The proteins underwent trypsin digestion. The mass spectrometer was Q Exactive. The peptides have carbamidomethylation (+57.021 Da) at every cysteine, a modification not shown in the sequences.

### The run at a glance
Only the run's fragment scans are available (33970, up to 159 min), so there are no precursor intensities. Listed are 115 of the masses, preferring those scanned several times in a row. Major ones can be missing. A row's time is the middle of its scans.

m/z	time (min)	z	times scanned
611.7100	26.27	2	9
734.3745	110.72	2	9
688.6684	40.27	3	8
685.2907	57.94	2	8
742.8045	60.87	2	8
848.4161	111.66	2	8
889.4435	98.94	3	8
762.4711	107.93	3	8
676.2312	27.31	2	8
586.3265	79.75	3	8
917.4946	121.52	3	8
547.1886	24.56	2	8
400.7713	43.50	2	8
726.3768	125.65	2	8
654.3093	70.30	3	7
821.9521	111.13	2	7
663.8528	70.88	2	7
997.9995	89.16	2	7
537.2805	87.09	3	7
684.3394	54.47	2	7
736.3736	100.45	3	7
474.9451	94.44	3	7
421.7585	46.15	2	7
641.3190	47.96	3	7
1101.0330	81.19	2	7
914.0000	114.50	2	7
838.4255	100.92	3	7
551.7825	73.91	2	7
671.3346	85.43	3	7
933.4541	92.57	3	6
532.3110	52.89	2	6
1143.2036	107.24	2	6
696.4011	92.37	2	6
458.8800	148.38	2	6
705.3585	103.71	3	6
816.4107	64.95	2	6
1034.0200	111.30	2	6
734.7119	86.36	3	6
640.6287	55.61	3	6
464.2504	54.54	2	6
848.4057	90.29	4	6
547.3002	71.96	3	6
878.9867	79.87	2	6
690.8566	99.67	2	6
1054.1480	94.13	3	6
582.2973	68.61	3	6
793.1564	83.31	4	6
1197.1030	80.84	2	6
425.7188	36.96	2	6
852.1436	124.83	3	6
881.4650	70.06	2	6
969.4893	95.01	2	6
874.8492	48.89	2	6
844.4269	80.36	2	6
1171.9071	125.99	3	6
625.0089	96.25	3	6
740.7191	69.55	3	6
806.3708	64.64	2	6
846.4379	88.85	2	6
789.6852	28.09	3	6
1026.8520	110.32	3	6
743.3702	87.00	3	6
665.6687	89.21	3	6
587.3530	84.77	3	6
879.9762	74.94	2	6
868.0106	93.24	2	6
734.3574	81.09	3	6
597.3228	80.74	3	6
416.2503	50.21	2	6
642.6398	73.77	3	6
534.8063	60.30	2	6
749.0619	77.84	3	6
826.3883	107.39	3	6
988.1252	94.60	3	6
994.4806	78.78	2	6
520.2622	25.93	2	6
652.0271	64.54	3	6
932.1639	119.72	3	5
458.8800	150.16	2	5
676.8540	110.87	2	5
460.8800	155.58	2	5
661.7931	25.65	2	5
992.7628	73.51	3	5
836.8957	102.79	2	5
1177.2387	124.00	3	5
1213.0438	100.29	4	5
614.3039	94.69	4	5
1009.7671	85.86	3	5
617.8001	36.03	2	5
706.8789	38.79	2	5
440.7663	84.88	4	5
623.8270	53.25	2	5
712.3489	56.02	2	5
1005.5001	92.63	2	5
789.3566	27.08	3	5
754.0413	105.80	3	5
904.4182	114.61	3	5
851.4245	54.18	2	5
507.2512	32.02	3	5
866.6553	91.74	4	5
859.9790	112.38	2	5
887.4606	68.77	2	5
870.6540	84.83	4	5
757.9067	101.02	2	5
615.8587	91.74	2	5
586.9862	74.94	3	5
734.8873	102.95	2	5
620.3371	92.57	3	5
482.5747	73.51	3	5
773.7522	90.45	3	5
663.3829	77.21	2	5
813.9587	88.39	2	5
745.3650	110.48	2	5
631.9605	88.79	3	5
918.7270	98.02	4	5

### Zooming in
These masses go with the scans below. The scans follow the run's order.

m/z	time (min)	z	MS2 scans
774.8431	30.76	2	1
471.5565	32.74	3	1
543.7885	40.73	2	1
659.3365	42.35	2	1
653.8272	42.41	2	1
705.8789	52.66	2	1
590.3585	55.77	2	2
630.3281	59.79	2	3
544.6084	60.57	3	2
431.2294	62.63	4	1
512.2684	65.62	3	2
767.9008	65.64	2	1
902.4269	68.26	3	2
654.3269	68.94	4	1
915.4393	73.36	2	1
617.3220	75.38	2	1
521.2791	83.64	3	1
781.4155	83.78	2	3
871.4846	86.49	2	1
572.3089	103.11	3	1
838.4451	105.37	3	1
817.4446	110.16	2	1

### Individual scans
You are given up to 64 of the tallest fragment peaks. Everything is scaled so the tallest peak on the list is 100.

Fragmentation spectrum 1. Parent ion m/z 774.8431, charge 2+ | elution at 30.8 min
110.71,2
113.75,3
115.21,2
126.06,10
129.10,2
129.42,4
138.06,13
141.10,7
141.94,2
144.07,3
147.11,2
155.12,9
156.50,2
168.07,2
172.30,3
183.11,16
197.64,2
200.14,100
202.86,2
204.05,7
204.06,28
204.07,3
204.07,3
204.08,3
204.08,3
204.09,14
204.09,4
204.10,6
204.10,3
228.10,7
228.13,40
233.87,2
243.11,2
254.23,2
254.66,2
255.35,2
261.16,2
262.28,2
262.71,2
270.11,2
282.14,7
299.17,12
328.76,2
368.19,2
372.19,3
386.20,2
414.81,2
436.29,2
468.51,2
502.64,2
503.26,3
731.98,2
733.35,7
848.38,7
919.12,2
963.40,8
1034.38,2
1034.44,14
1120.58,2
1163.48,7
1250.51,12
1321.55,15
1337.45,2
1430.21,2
Leading candidate: NIASQ(+0.98)ADDTENQNK, 99%
Fragment assignments: y1 = 147.11 | y2 = 261.16 | y4 = 503.26 | y6 = 733.35 | y7 = 848.38 | y8 = 963.40 | y9 = 1034.44 | y10 = 1163.48 | y11 = 1250.51 | y12 = 1321.55 | b2 = 228.13 | b3 = 299.17 | b4 = 386.20 | y1-H2O = 129.10 | y3-NH3 = 372.19 | b3-NH3 = 282.14 | b4-H2O = 368.19 | a2 = 200.14 | internal-NQ = 243.11

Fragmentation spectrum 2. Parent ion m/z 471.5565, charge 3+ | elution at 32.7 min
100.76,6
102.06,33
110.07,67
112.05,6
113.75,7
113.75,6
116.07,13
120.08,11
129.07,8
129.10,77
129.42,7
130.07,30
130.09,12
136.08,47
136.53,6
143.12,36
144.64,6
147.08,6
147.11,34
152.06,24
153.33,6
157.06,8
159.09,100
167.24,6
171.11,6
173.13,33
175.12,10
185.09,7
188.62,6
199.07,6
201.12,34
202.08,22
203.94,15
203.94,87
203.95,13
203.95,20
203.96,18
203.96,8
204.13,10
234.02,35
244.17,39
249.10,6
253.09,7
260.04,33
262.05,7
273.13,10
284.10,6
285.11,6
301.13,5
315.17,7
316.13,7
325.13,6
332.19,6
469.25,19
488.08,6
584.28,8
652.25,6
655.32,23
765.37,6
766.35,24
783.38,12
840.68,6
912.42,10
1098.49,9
Leading candidate: ISNWEQADHQGK, 99%
Fragment assignments: y1 = 147.11 | y2 = 204.13 | y3 = 332.19 | y4 = 469.25 | y5 = 584.28 | y6 = 655.32 | y7 = 783.38 | y8 = 912.42 | y9 = 1098.49 | b2 = 201.12 | b3 = 315.17 | y1-H2O = 129.10 | y1-NH3 = 130.09 | y7-H2O = 765.37 | y7-NH3 = 766.35 | a2 = 173.13 | Imm-E = 102.06 | Imm-H = 110.07 | Imm-W = 159.09

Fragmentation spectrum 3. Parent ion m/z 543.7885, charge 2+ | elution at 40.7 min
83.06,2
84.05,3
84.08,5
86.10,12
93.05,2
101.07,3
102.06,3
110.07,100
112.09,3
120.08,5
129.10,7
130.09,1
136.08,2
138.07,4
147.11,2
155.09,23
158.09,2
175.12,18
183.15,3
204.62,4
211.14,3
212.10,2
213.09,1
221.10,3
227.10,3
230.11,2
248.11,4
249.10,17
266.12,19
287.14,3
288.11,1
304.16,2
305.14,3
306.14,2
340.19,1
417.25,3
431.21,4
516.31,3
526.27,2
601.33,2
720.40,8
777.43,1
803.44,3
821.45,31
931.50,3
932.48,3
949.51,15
Leading candidate: HQTGFVIER, 99%
Fragment assignments: y1 = 175.12 | y2 = 304.16 | y3 = 417.25 | y4 = 516.31 | y6 = 720.40 | y7 = 821.45 | y8 = 949.51 | b2 = 266.12 | y1-NH3 = 158.09 | y2-NH3 = 287.14 | y7-H2O = 803.44 | y8-H2O = 931.50 | y8-NH3 = 932.48 | b2-H2O = 248.11 | b2-NH3 = 249.10 | internal-QT-H2O = 212.10 | internal-QT = 230.11 | internal-TGF = 306.14 | Imm-E-H2O = 84.05 | Imm-L/I = 86.10 | Imm-Q = 101.07 | Imm-E = 102.06 | Imm-H = 110.07 | Imm-R-NH3 = 112.09 | Imm-F = 120.08

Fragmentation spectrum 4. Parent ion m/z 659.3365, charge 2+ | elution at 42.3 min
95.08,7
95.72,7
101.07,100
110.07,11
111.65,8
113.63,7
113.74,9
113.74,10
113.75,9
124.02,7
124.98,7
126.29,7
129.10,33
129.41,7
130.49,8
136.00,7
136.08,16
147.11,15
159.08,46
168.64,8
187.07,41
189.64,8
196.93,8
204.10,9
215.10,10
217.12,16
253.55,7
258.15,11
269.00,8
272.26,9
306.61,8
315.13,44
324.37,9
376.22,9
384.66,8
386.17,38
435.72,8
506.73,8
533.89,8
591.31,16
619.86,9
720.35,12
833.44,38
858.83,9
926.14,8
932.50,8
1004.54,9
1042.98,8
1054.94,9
Leading candidate: DAQAVIESQTQK, 99%
Fragment assignments: y1 = 147.11 | y3 = 376.22 | y5 = 591.31 | y6 = 720.35 | y7 = 833.44 | y8 = 932.50 | b2 = 187.07 | b3 = 315.13 | b4 = 386.17 | y1-H2O = 129.10 | y2-NH3 = 258.15 | a2 = 159.08 | Imm-Q = 101.07

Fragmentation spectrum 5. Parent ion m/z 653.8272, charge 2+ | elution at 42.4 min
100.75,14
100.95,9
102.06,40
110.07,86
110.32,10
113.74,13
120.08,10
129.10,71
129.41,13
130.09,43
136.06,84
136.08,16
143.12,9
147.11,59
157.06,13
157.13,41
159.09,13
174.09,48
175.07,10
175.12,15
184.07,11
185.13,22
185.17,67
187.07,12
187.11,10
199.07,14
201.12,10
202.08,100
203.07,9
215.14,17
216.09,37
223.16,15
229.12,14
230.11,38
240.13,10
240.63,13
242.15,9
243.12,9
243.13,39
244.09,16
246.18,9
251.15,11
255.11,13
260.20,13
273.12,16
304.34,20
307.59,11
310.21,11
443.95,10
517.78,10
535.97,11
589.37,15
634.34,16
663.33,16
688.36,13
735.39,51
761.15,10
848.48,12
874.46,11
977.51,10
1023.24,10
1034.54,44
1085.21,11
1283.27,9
Leading candidate: NSAGEITSSAELK, 99%
Fragment assignments: y1 = 147.11 | y2 = 260.20 | y6 = 634.34 | y7 = 735.39 | y8 = 848.48 | y9 = 977.51 | y10 = 1034.54 | y10++ = 517.78 | b2 = 202.08 | b3 = 273.12 | y1-H2O = 129.10 | y1-NH3 = 130.09 | b2-H2O = 184.07 | b3-H2O = 255.11 | a2 = 174.09 | Imm-E = 102.06

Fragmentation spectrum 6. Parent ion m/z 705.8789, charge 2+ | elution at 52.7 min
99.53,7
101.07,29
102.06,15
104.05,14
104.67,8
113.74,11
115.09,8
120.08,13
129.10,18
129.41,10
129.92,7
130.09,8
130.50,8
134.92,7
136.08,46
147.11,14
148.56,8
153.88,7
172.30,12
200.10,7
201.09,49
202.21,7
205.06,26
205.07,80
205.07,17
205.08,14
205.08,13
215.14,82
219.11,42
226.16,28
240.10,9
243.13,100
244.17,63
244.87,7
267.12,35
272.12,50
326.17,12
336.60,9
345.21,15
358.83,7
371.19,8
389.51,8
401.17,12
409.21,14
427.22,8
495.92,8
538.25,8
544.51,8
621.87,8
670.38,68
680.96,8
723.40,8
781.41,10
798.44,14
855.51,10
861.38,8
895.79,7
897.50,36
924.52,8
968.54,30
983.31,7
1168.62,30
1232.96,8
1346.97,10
Leading candidate: LEAEAVQPDLTPK, 99%
Fragment assignments: y1 = 147.11 | y2 = 244.17 | y3 = 345.21 | y6 = 670.38 | y7 = 798.44 | y8 = 897.50 | y9 = 968.54 | y11 = 1168.62 | b2 = 243.13 | y1-H2O = 129.10 | y1-NH3 = 130.09 | y2-H2O = 226.16 | y7-NH3 = 781.41 | a2 = 215.14 | internal-AEA = 272.12 | internal-PDL = 326.17 | internal-AEAV = 371.19 | internal-EAEA = 401.17 | internal-PDLT = 427.22 | Imm-Q = 101.07 | Imm-E = 102.06

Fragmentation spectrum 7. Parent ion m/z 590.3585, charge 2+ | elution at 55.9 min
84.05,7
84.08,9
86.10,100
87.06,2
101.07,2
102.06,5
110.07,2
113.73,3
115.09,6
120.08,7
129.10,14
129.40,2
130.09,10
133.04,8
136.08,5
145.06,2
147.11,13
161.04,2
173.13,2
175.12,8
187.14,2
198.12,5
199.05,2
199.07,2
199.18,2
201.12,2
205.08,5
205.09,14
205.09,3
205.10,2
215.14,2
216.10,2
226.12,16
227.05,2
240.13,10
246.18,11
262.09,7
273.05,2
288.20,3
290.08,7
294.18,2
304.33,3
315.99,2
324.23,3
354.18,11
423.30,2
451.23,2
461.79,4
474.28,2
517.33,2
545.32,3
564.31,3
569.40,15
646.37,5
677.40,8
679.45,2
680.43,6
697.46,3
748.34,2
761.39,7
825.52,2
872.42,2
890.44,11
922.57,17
Leading candidate: GSLPQQPLIVK, 99%
Fragment assignments: y1 = 147.11 | y2 = 246.18 | y5 = 569.40 | y6 = 697.46 | y7 = 825.52 | y8 = 922.57 | y8++ = 461.79 | b2 = 145.06 | y1-H2O = 129.10 | y1-NH3 = 130.09 | y6-NH3 = 680.43 | b3-H2O = 240.13 | internal-SL-CO = 173.13 | internal-PQ-CO = 198.12 | internal-SL = 201.12 | internal-PQ = 226.12 | internal-PLI = 324.23 | internal-PQQ = 354.18 | internal-PLIV = 423.30 | internal-PQQP = 451.23 | internal-PQQPL = 564.31 | internal-PQQPLI = 677.40 | Imm-Q-NH3 = 84.05 | Imm-K-NH3 = 84.08 | Imm-L/I = 86.10 | Imm-Q = 101.07

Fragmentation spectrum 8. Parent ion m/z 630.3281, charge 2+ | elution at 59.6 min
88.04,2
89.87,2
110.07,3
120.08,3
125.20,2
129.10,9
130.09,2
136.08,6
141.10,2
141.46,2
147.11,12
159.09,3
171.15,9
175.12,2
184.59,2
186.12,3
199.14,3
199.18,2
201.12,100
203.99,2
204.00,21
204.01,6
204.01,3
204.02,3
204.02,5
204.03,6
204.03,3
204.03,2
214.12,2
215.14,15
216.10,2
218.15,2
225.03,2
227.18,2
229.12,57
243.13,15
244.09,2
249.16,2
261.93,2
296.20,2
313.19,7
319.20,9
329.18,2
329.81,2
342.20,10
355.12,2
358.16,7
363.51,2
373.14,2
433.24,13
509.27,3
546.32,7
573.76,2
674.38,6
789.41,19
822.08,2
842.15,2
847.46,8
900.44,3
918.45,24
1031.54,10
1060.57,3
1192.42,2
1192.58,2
Leading candidate: DLLEDQLNTAK, 99%
Fragment assignments: y1 = 147.11 | y2 = 218.15 | y3 = 319.20 | y4 = 433.24 | y5 = 546.32 | y6 = 674.38 | y7 = 789.41 | y8 = 918.45 | y9 = 1031.54 | b2 = 229.12 | b3 = 342.20 | y1-H2O = 129.10 | y1-NH3 = 130.09 | y6-NH3++ = 329.18 | y8-H2O = 900.44 | a1 = 88.04 | a2 = 201.12 | internal-LL-CO = 199.18 | internal-LE-CO = 215.14 | internal-NT = 216.10 | internal-LL = 227.18 | internal-LE = 243.13 | internal-DQ = 244.09 | internal-EDQ-H2O = 355.12 | internal-LED = 358.16 | internal-EDQ = 373.14

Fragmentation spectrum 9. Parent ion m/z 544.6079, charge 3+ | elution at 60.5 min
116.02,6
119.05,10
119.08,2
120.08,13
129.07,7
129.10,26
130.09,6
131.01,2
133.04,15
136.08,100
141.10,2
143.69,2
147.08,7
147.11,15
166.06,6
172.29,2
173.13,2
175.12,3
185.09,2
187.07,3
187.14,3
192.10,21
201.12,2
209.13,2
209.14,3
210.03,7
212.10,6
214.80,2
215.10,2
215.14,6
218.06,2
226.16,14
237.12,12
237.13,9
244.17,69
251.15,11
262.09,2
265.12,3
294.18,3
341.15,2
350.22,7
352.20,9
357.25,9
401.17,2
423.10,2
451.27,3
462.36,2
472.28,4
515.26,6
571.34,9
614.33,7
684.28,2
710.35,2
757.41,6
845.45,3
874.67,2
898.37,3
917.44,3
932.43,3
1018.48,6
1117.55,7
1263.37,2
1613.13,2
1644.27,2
Leading candidate: YTIHVTCGEVDIPK, 99%
Fragment assignments: y1 = 147.11 | y2 = 244.17 | y3 = 357.25 | y4 = 472.28 | y5 = 571.34 | y7 = 757.41 | y8 = 917.44 | y9 = 1018.48 | y10 = 1117.55 | b2 = 265.12 | b4 = 515.26 | b5 = 614.33 | b8 = 932.43 | y1-H2O = 129.10 | y1-NH3 = 130.09 | y2-H2O = 226.16 | a2 = 237.12 | internal-VT-CO = 173.13 | internal-GE = 187.07 | internal-TI-CO = 187.14 | internal-VT = 201.12 | internal-HV-CO = 209.14 | internal-VD = 215.10 | internal-TI = 215.14 | internal-CG = 218.06 | internal-HV = 237.13 | internal-IH = 251.15 | internal-TC = 262.09 | internal-IHV = 350.22 | internal-TIH = 352.20 | internal-GEVD = 401.17 | internal-TIHV = 451.27 | Imm-C(cam) = 133.04 | Imm-Y = 136.08

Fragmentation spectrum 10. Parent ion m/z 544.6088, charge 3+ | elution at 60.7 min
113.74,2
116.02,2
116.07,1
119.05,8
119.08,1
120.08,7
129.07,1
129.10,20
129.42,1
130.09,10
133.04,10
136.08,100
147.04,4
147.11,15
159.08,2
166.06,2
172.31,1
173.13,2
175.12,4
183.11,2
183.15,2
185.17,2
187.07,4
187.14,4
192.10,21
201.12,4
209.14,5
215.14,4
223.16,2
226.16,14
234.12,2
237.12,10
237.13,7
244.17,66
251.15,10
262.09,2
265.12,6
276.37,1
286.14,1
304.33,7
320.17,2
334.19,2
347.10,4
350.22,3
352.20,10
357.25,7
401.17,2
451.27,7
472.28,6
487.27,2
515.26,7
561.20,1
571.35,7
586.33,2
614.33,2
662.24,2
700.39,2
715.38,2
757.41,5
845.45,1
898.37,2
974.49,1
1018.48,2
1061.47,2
The same precursor as scan 9 and at about the same time. The peaks in common include scan 9's b5, y1, y2, y3, y4, y5, y7 and y9.
Leading candidate: YTIHVTCGEVDIPK, 99%
Fragment assignments: y1 = 147.11 | y2 = 244.17 | y3 = 357.25 | y4 = 472.28 | y5 = 571.35 | y6 = 700.39 | y7 = 757.41 | y9 = 1018.48 | b2 = 265.12 | b4 = 515.26 | b5 = 614.33 | b6 = 715.38 | b9 = 1061.47 | y1-H2O = 129.10 | y1-NH3 = 130.09 | y2-H2O = 226.16 | a2 = 237.12 | a4 = 487.27 | a5 = 586.33 | internal-GE-CO = 159.08 | internal-VT-CO = 173.13 | internal-VT-H2O = 183.11 | internal-GE = 187.07 | internal-TI-CO = 187.14 | internal-VT = 201.12 | internal-HV-CO = 209.14 | internal-TI = 215.14 | internal-IH-CO = 223.16 | internal-HV = 237.13 | internal-IH = 251.15 | internal-TC = 262.09 | internal-GEV = 286.14 | internal-TIH-H2O = 334.19 | internal-CGE = 347.10 | internal-IHV = 350.22 | internal-TIH = 352.20 | internal-GEVD = 401.17 | internal-TIHV = 451.27 | Imm-C(cam) = 133.04 | Imm-Y = 136.08

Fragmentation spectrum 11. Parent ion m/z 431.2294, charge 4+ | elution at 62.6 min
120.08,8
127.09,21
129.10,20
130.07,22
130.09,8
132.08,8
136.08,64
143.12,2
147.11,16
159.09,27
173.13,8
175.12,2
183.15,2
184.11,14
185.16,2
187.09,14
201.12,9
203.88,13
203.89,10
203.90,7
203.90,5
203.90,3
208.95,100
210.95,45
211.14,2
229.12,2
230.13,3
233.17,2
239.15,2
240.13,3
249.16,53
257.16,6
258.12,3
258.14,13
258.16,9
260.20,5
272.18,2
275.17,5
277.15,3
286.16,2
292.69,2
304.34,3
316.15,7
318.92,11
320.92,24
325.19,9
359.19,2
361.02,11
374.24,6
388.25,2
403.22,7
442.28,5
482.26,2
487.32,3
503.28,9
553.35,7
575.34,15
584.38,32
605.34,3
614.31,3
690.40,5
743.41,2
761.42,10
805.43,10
Leading candidate: SLRPVHDWVEDLQK, 98%
Fragment assignments: y1 = 147.11 | y2 = 275.17 | y3 = 388.25 | y4 = 503.28 | b2 = 201.12 | b5 = 553.35 | b6 = 690.40 | b7 = 805.43 | b7++ = 403.22 | y1-H2O = 129.10 | y1-NH3 = 130.09 | y2-H2O = 257.16 | y2-NH3 = 258.14 | y5-H2O = 614.31 | a2 = 173.13 | Imm-W = 159.09

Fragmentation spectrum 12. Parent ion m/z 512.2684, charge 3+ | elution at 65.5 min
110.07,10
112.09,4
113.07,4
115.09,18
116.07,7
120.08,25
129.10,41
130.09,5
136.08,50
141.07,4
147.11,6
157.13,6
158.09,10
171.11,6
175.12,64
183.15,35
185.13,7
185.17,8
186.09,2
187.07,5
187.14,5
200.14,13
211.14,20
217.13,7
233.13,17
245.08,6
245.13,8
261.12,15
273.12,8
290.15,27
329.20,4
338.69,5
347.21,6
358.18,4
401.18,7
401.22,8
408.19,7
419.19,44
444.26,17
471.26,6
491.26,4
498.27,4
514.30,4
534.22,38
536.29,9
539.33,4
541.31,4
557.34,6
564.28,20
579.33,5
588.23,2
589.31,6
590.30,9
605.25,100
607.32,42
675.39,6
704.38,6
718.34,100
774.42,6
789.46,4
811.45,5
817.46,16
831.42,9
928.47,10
Leading candidate: AKFPYPIIADEDR, 99%
Fragment assignments: y1 = 175.12 | y2 = 290.15 | y3 = 419.19 | y4 = 534.22 | y5 = 605.25 | y6 = 718.34 | y7 = 831.42 | y8 = 928.47 | b2 = 200.14 | b3 = 347.21 | b4 = 444.26 | b5 = 607.32 | b6 = 704.38 | b7 = 817.46 | y1-NH3 = 158.09 | y2-NH3 = 273.12 | y3-H2O = 401.18 | y5-NH3 = 588.23 | b3-H2O = 329.20 | b5-H2O = 589.31 | b5-NH3 = 590.30 | a5 = 579.33 | a7 = 789.46 | internal-IA-CO = 157.13 | internal-PI-CO = 183.15 | internal-IA = 185.13 | internal-AD = 187.07 | internal-PI = 211.14 | internal-FP-CO = 217.13 | internal-PY-CO = 233.13 | internal-DE = 245.08 | internal-FP = 245.13 | internal-PY = 261.12 | internal-PYP = 358.18 | internal-FPY = 408.19 | internal-PYPI = 471.26 | internal-KFPY = 536.29 | Imm-R-NH3 = 112.09 | Imm-F = 120.08 | Imm-Y = 136.08

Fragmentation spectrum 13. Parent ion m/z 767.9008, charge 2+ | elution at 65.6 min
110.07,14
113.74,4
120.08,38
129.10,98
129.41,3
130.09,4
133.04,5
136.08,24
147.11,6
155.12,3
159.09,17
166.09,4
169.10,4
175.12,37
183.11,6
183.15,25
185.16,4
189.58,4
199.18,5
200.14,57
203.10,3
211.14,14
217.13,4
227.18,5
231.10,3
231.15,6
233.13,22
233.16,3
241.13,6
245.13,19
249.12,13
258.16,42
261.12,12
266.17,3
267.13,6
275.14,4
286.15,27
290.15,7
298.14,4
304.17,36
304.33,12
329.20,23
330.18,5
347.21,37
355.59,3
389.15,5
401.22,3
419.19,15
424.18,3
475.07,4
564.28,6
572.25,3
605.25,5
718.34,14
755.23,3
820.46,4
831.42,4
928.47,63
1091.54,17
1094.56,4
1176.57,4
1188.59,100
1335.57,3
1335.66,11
Same neutral mass as scan 12, at another charge and at about the same time. Recurring here: scan 12's b3, y1, y2, y3, y5, y6, y7 and y8.
Leading candidate: AKFPYPIIADEDR, 99%
Fragment assignments: y1 = 175.12 | y2 = 290.15 | y3 = 419.19 | y5 = 605.25 | y6 = 718.34 | y7 = 831.42 | y8 = 928.47 | y9 = 1091.54 | y10 = 1188.59 | y11 = 1335.66 | b2 = 200.14 | b3 = 347.21 | b2-NH3 = 183.11 | b3-H2O = 329.20 | b3-NH3 = 330.18 | internal-PI-CO = 183.15 | internal-II-CO = 199.18 | internal-PI = 211.14 | internal-FP-CO = 217.13 | internal-II = 227.18 | internal-PY-CO = 233.13 | internal-FP = 245.13 | internal-PY = 261.12 | Imm-F = 120.08 | Imm-Y = 136.08

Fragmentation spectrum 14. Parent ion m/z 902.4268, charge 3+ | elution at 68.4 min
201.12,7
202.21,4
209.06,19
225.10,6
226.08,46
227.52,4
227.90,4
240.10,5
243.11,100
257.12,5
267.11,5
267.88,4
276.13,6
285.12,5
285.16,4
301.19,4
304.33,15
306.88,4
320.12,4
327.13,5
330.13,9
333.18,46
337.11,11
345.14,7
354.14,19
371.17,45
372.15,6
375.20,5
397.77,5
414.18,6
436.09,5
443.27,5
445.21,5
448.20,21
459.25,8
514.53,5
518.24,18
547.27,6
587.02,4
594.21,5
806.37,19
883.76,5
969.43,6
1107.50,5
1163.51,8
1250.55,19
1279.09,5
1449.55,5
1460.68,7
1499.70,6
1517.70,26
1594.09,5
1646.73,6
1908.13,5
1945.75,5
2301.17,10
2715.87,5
Leading candidate: NQQFVSLNQEGPISGHYMQVDGEK, 99%
Fragment assignments: y3 = 333.18 | y4 = 448.20 | y5 = 547.27 | y7 = 806.37 | y8 = 969.43 | y10 = 1163.51 | y11 = 1250.55 | y13 = 1460.68 | y14 = 1517.70 | y15 = 1646.73 | b2 = 243.11 | b3 = 371.17 | b4 = 518.24 | y14-H2O = 1499.70 | b2-H2O = 225.10 | b2-NH3 = 226.08 | b3-NH3 = 354.14 | internal-SL = 201.12 | internal-QQ = 257.12 | internal-QF = 276.13 | internal-NQE = 372.15 | internal-QFV = 375.20

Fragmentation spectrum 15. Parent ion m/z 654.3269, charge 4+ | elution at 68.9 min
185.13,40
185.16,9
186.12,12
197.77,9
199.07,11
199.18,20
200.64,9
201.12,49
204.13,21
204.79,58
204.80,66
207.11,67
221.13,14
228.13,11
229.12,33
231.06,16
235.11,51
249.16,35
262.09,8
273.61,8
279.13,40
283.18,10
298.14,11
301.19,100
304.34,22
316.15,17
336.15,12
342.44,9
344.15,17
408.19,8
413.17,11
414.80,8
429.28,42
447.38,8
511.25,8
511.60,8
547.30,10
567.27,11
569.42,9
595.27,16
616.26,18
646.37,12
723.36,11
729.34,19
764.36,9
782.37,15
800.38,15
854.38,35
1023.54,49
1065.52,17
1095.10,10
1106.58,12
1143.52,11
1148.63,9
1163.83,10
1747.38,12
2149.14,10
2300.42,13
Leading candidate: GPTSASDIAIDDISFTPCTHVKPGK, 90%
Fragment assignments: y2 = 204.13 | y3 = 301.19 | y4 = 429.28 | y9 = 1023.54 | b7 = 616.26 | b8 = 729.34 | b9 = 800.38 | b12 = 1143.52 | y2-H2O = 186.12 | y3-H2O = 283.18 | y10-H2O = 1106.58 | b9-H2O = 782.37 | a3 = 228.13 | internal-SDI-H2O = 298.14 | internal-SDI = 316.15 | internal-SFT = 336.15 | internal-IDD = 344.15 | internal-PCTHV = 595.27 | internal-PCTHVK = 723.36

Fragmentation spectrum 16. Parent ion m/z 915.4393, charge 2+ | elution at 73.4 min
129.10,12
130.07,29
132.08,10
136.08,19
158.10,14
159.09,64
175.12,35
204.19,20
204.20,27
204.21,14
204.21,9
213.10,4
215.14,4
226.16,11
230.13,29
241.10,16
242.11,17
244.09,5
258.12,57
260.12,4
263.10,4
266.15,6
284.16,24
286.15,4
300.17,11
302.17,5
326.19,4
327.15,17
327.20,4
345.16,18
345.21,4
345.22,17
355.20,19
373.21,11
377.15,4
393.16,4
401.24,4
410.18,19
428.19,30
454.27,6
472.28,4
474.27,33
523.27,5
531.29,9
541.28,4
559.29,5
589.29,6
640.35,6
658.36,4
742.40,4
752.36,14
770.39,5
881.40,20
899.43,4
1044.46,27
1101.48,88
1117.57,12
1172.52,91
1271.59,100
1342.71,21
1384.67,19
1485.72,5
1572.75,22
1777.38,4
Leading candidate: WASTIVAGYEYDEAVR, 99%
Fragment assignments: y1 = 175.12 | y3 = 345.22 | y4 = 474.27 | y5 = 589.29 | y6 = 752.36 | y7 = 881.40 | y8 = 1044.46 | y9 = 1101.48 | y10 = 1172.52 | y11 = 1271.59 | y12 = 1384.67 | y13 = 1485.72 | y14 = 1572.75 | b2 = 258.12 | b3 = 345.16 | b5 = 559.29 | b6 = 658.36 | b3-H2O = 327.15 | b4-H2O = 428.19 | b5-H2O = 541.28 | b6-H2O = 640.35 | a2 = 230.13 | a5 = 531.29 | internal-TI = 215.14 | internal-AST-H2O = 242.11 | internal-AST = 260.12 | internal-STI-H2O = 284.16 | internal-STI = 302.17 | internal-ASTI = 373.21 | internal-STIV = 401.24 | Imm-Y = 136.08 | Imm-W = 159.09

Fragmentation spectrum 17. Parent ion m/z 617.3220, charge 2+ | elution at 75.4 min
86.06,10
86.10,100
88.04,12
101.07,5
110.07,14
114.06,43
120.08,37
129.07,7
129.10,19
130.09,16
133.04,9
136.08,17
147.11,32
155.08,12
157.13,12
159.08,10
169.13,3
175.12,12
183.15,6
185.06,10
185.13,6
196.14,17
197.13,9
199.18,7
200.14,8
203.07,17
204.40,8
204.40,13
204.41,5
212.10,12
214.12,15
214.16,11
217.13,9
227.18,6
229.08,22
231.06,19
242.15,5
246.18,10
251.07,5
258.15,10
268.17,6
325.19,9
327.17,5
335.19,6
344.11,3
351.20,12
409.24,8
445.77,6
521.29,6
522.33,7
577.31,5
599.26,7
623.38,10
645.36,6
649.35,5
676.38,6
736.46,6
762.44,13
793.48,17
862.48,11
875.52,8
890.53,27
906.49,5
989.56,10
Leading candidate: (+42.01)-ADDPGLTLYVK, 99%
Fragment assignments: y1 = 147.11 | y2 = 246.18 | y3 = 409.24 | y4 = 522.33 | y5 = 623.38 | y6 = 736.46 | y7 = 793.48 | y8 = 890.53 | y8++ = 445.77 | b1 = 114.06 | b2 = 229.08 | b3 = 344.11 | y1-H2O = 129.10 | y1-NH3 = 130.09 | a1 = 86.06 | internal-PG = 155.08 | internal-DD-CO = 203.07 | internal-DD = 231.06 | internal-PGL = 268.17 | internal-PGLTLY = 645.36 | Imm-L/I = 86.10 | Imm-D = 88.04 | Imm-Y = 136.08
Apparently also in the isolation window: SAVLSVVAFSPR/2 at m/z 616.85, with b2 = 159.08 | y1 = 175.12 | b3 = 258.15 | y5 = 577.31 | y6 = 676.38 | y8 = 862.48

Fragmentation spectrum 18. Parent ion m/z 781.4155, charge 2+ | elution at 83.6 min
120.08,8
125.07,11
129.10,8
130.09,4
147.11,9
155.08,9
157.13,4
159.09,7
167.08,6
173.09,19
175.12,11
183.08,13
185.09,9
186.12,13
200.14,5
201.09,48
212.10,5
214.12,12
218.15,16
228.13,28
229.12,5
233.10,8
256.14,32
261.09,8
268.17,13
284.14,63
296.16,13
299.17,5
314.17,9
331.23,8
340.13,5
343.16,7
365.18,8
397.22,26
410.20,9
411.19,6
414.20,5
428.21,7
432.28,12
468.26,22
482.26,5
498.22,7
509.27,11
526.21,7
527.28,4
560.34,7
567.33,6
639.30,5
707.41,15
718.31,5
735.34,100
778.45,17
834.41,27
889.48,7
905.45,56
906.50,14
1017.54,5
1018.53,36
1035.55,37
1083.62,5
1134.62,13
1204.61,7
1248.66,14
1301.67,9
Leading candidate: EAINVEQAFQTIAK, 99%
Fragment assignments: y1 = 147.11 | y2 = 218.15 | y3 = 331.23 | y4 = 432.28 | y5 = 560.34 | y6 = 707.41 | y7 = 778.45 | y8 = 906.50 | y9 = 1035.55 | y10 = 1134.62 | y11 = 1248.66 | b2 = 201.09 | b3 = 314.17 | b4 = 428.21 | b5 = 527.28 | y1-H2O = 129.10 | y1-NH3 = 130.09 | y2-H2O = 200.14 | y8-NH3 = 889.48 | y9-H2O = 1017.54 | b2-H2O = 183.08 | b3-H2O = 296.16 | b4-H2O = 410.20 | b4-NH3 = 411.19 | b5-H2O = 509.27 | b6-NH3 = 639.30 | a2 = 173.09 | internal-AIN = 299.17 | internal-NVE = 343.16 | Imm-F = 120.08
Apparently also in the isolation window: EMPWLAVPYGNER/2 at m/z 781.38, with y1 = 175.12 | b2 = 261.09 | y6 = 735.34 | y7 = 834.41 | y8 = 905.45 | y9 = 1018.53 | y10 = 1204.61 | y11 = 1301.67

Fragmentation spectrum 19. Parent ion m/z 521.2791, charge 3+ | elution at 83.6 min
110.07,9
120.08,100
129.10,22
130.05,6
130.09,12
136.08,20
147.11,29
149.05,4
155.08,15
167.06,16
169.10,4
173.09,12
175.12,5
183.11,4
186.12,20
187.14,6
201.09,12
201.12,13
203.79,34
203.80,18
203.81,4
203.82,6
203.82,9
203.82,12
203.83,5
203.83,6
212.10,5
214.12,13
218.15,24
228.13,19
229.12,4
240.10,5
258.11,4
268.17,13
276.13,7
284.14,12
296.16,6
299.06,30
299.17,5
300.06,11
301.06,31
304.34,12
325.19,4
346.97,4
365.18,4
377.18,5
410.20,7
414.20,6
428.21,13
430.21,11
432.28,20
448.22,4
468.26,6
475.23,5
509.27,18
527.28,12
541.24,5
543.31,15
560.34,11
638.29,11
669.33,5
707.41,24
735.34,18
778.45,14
The same neutral mass as scan 18, at another charge and at about the same time. Shared peaks include scan 18's b4, b5, y1, y2, y4, y5, y6 and y7.
Leading candidate: EAINVEQAFQTIAK, 99%
Fragment assignments: y1 = 147.11 | y2 = 218.15 | y4 = 432.28 | y5 = 560.34 | y6 = 707.41 | y7 = 778.45 | b2 = 201.09 | b4 = 428.21 | b5 = 527.28 | y1-H2O = 129.10 | y1-NH3 = 130.09 | y2-NH3 = 201.12 | y5-NH3 = 543.31 | b3-H2O = 296.16 | b4-H2O = 410.20 | b5-H2O = 509.27 | a2 = 173.09 | internal-NV-CO = 186.12 | internal-NV = 214.12 | internal-IN = 228.13 | internal-VE = 229.12 | internal-EQ-H2O = 240.10 | internal-EQ = 258.11 | internal-FQ = 276.13 | internal-AIN = 299.17 | internal-FQT = 377.18 | internal-AFQT = 448.22 | Imm-F = 120.08

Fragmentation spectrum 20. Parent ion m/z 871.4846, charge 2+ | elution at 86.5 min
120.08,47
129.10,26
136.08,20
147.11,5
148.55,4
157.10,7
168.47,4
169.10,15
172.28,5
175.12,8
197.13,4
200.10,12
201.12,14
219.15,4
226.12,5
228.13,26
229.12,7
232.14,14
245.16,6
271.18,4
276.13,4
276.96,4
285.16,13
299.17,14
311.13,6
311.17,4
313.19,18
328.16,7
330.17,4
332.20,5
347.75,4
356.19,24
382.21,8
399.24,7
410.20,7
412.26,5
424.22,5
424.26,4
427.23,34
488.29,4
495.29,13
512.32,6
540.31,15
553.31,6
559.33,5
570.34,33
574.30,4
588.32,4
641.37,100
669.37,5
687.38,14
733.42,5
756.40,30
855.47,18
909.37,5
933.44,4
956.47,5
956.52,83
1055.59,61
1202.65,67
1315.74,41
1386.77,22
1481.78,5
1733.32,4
Leading candidate: AGVQALFVTVDAPQLGR, 99%
Fragment assignments: y1 = 175.12 | y2 = 232.14 | y5 = 570.34 | y6 = 641.37 | y7 = 756.40 | y8 = 855.47 | y9 = 956.52 | y10 = 1055.59 | y11 = 1202.65 | y12 = 1315.74 | y13 = 1386.77 | b3 = 228.13 | b4 = 356.19 | b5 = 427.23 | b6 = 540.31 | b7 = 687.38 | y5-NH3 = 553.31 | b5-NH3 = 410.20 | b7-H2O = 669.37 | a5 = 399.24 | a6 = 512.32 | internal-GV-CO = 129.10 | internal-GV = 157.10 | internal-AP = 169.10 | internal-QA = 200.10 | internal-VT = 201.12 | internal-PQ = 226.12 | internal-GVQ = 285.16 | internal-VQA = 299.17 | internal-QAL = 313.19 | internal-ALF = 332.20 | internal-VQAL = 412.26 | Imm-F = 120.08

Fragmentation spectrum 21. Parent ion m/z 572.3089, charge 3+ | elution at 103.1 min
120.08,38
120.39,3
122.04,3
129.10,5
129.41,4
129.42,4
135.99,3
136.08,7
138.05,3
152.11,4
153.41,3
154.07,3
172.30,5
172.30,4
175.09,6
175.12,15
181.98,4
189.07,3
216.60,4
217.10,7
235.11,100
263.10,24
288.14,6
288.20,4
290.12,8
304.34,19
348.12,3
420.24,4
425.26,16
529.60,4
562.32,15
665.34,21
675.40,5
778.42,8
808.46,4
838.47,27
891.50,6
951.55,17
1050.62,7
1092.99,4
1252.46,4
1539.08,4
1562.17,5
Leading candidate: DFLTGMVLYLHHLR, 99%
Fragment assignments: y1 = 175.12 | y2 = 288.20 | y3 = 425.26 | y4 = 562.32 | y5 = 675.40 | y6 = 838.47 | y7 = 951.55 | y8 = 1050.62 | b2 = 263.10 | a2 = 235.11 | internal-GM = 189.07 | internal-GMV = 288.14 | internal-TGM = 290.12 | Imm-F = 120.08 | Imm-Y = 136.08

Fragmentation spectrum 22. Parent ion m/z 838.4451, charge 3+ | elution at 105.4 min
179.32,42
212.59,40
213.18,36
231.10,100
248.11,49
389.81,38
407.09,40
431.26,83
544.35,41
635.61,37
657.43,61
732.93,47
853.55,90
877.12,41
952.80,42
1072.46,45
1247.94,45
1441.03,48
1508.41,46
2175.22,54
Leading candidate: TELESLLADEQLASCPVLLLGNK, 60%
Fragment assignments: y4 = 431.26 | y5 = 544.35 | y6 = 657.43 | y8 = 853.55 | b2 = 231.10

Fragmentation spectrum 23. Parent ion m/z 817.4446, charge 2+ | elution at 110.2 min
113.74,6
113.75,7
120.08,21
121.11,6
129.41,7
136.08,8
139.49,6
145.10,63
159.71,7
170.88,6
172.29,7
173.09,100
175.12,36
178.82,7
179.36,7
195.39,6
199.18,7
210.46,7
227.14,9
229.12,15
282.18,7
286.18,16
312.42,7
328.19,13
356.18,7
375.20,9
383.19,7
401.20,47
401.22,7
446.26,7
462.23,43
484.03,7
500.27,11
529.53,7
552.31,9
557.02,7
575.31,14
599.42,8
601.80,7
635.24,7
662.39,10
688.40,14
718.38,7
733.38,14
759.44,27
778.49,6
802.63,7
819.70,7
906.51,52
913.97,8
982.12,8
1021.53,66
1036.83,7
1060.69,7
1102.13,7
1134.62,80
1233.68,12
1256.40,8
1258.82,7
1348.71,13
Leading candidate: TALDVLDFALLSAER, 99%
Fragment assignments: y1 = 175.12 | y3 = 375.20 | y4 = 462.23 | y5 = 575.31 | y6 = 688.40 | y7 = 759.44 | y8 = 906.51 | y9 = 1021.53 | y10 = 1134.62 | y11 = 1233.68 | y12 = 1348.71 | b2 = 173.09 | b3 = 286.18 | b4 = 401.20 | b5 = 500.27 | b4-H2O = 383.19 | a2 = 145.10 | internal-LD = 229.12 | internal-LDV = 328.19 | Imm-F = 120.08

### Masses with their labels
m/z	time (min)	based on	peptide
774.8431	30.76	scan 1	NIASQ(+0.98)ADDTENQNK
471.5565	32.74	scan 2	ISNWEQADHQGK
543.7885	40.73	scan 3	HQTGFVIER
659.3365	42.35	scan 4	DAQAVIESQTQK
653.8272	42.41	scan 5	NSAGEITSSAELK
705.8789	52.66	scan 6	LEAEAVQPDLTPK
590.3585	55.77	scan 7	GSLPQQPLIVK
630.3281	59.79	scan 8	DLLEDQLNTAK
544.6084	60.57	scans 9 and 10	YTIHVTCGEVDIPK
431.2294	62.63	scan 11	SLRPVHDWVEDLQK
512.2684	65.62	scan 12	AKFPYPIIADEDR
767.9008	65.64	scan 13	AKFPYPIIADEDR
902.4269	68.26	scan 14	NQQFVSLNQEGPISGHYMQVDGEK
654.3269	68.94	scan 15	GPTSASDIAIDDISFTPCTHVKPGK
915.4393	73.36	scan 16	WASTIVAGYEYDEAVR
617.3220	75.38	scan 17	(+42.01)-ADDPGLTLYVK
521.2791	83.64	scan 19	EAINVEQAFQTIAK
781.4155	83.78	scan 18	EAINVEQAFQTIAK
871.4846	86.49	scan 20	AGVQALFVTVDAPQLGR
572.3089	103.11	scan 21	DFLTGMVLYLHHLR
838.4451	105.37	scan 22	TELESLLADEQLASCPVLLLGNK (uncertain)
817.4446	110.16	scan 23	TALDVLDFALLSAER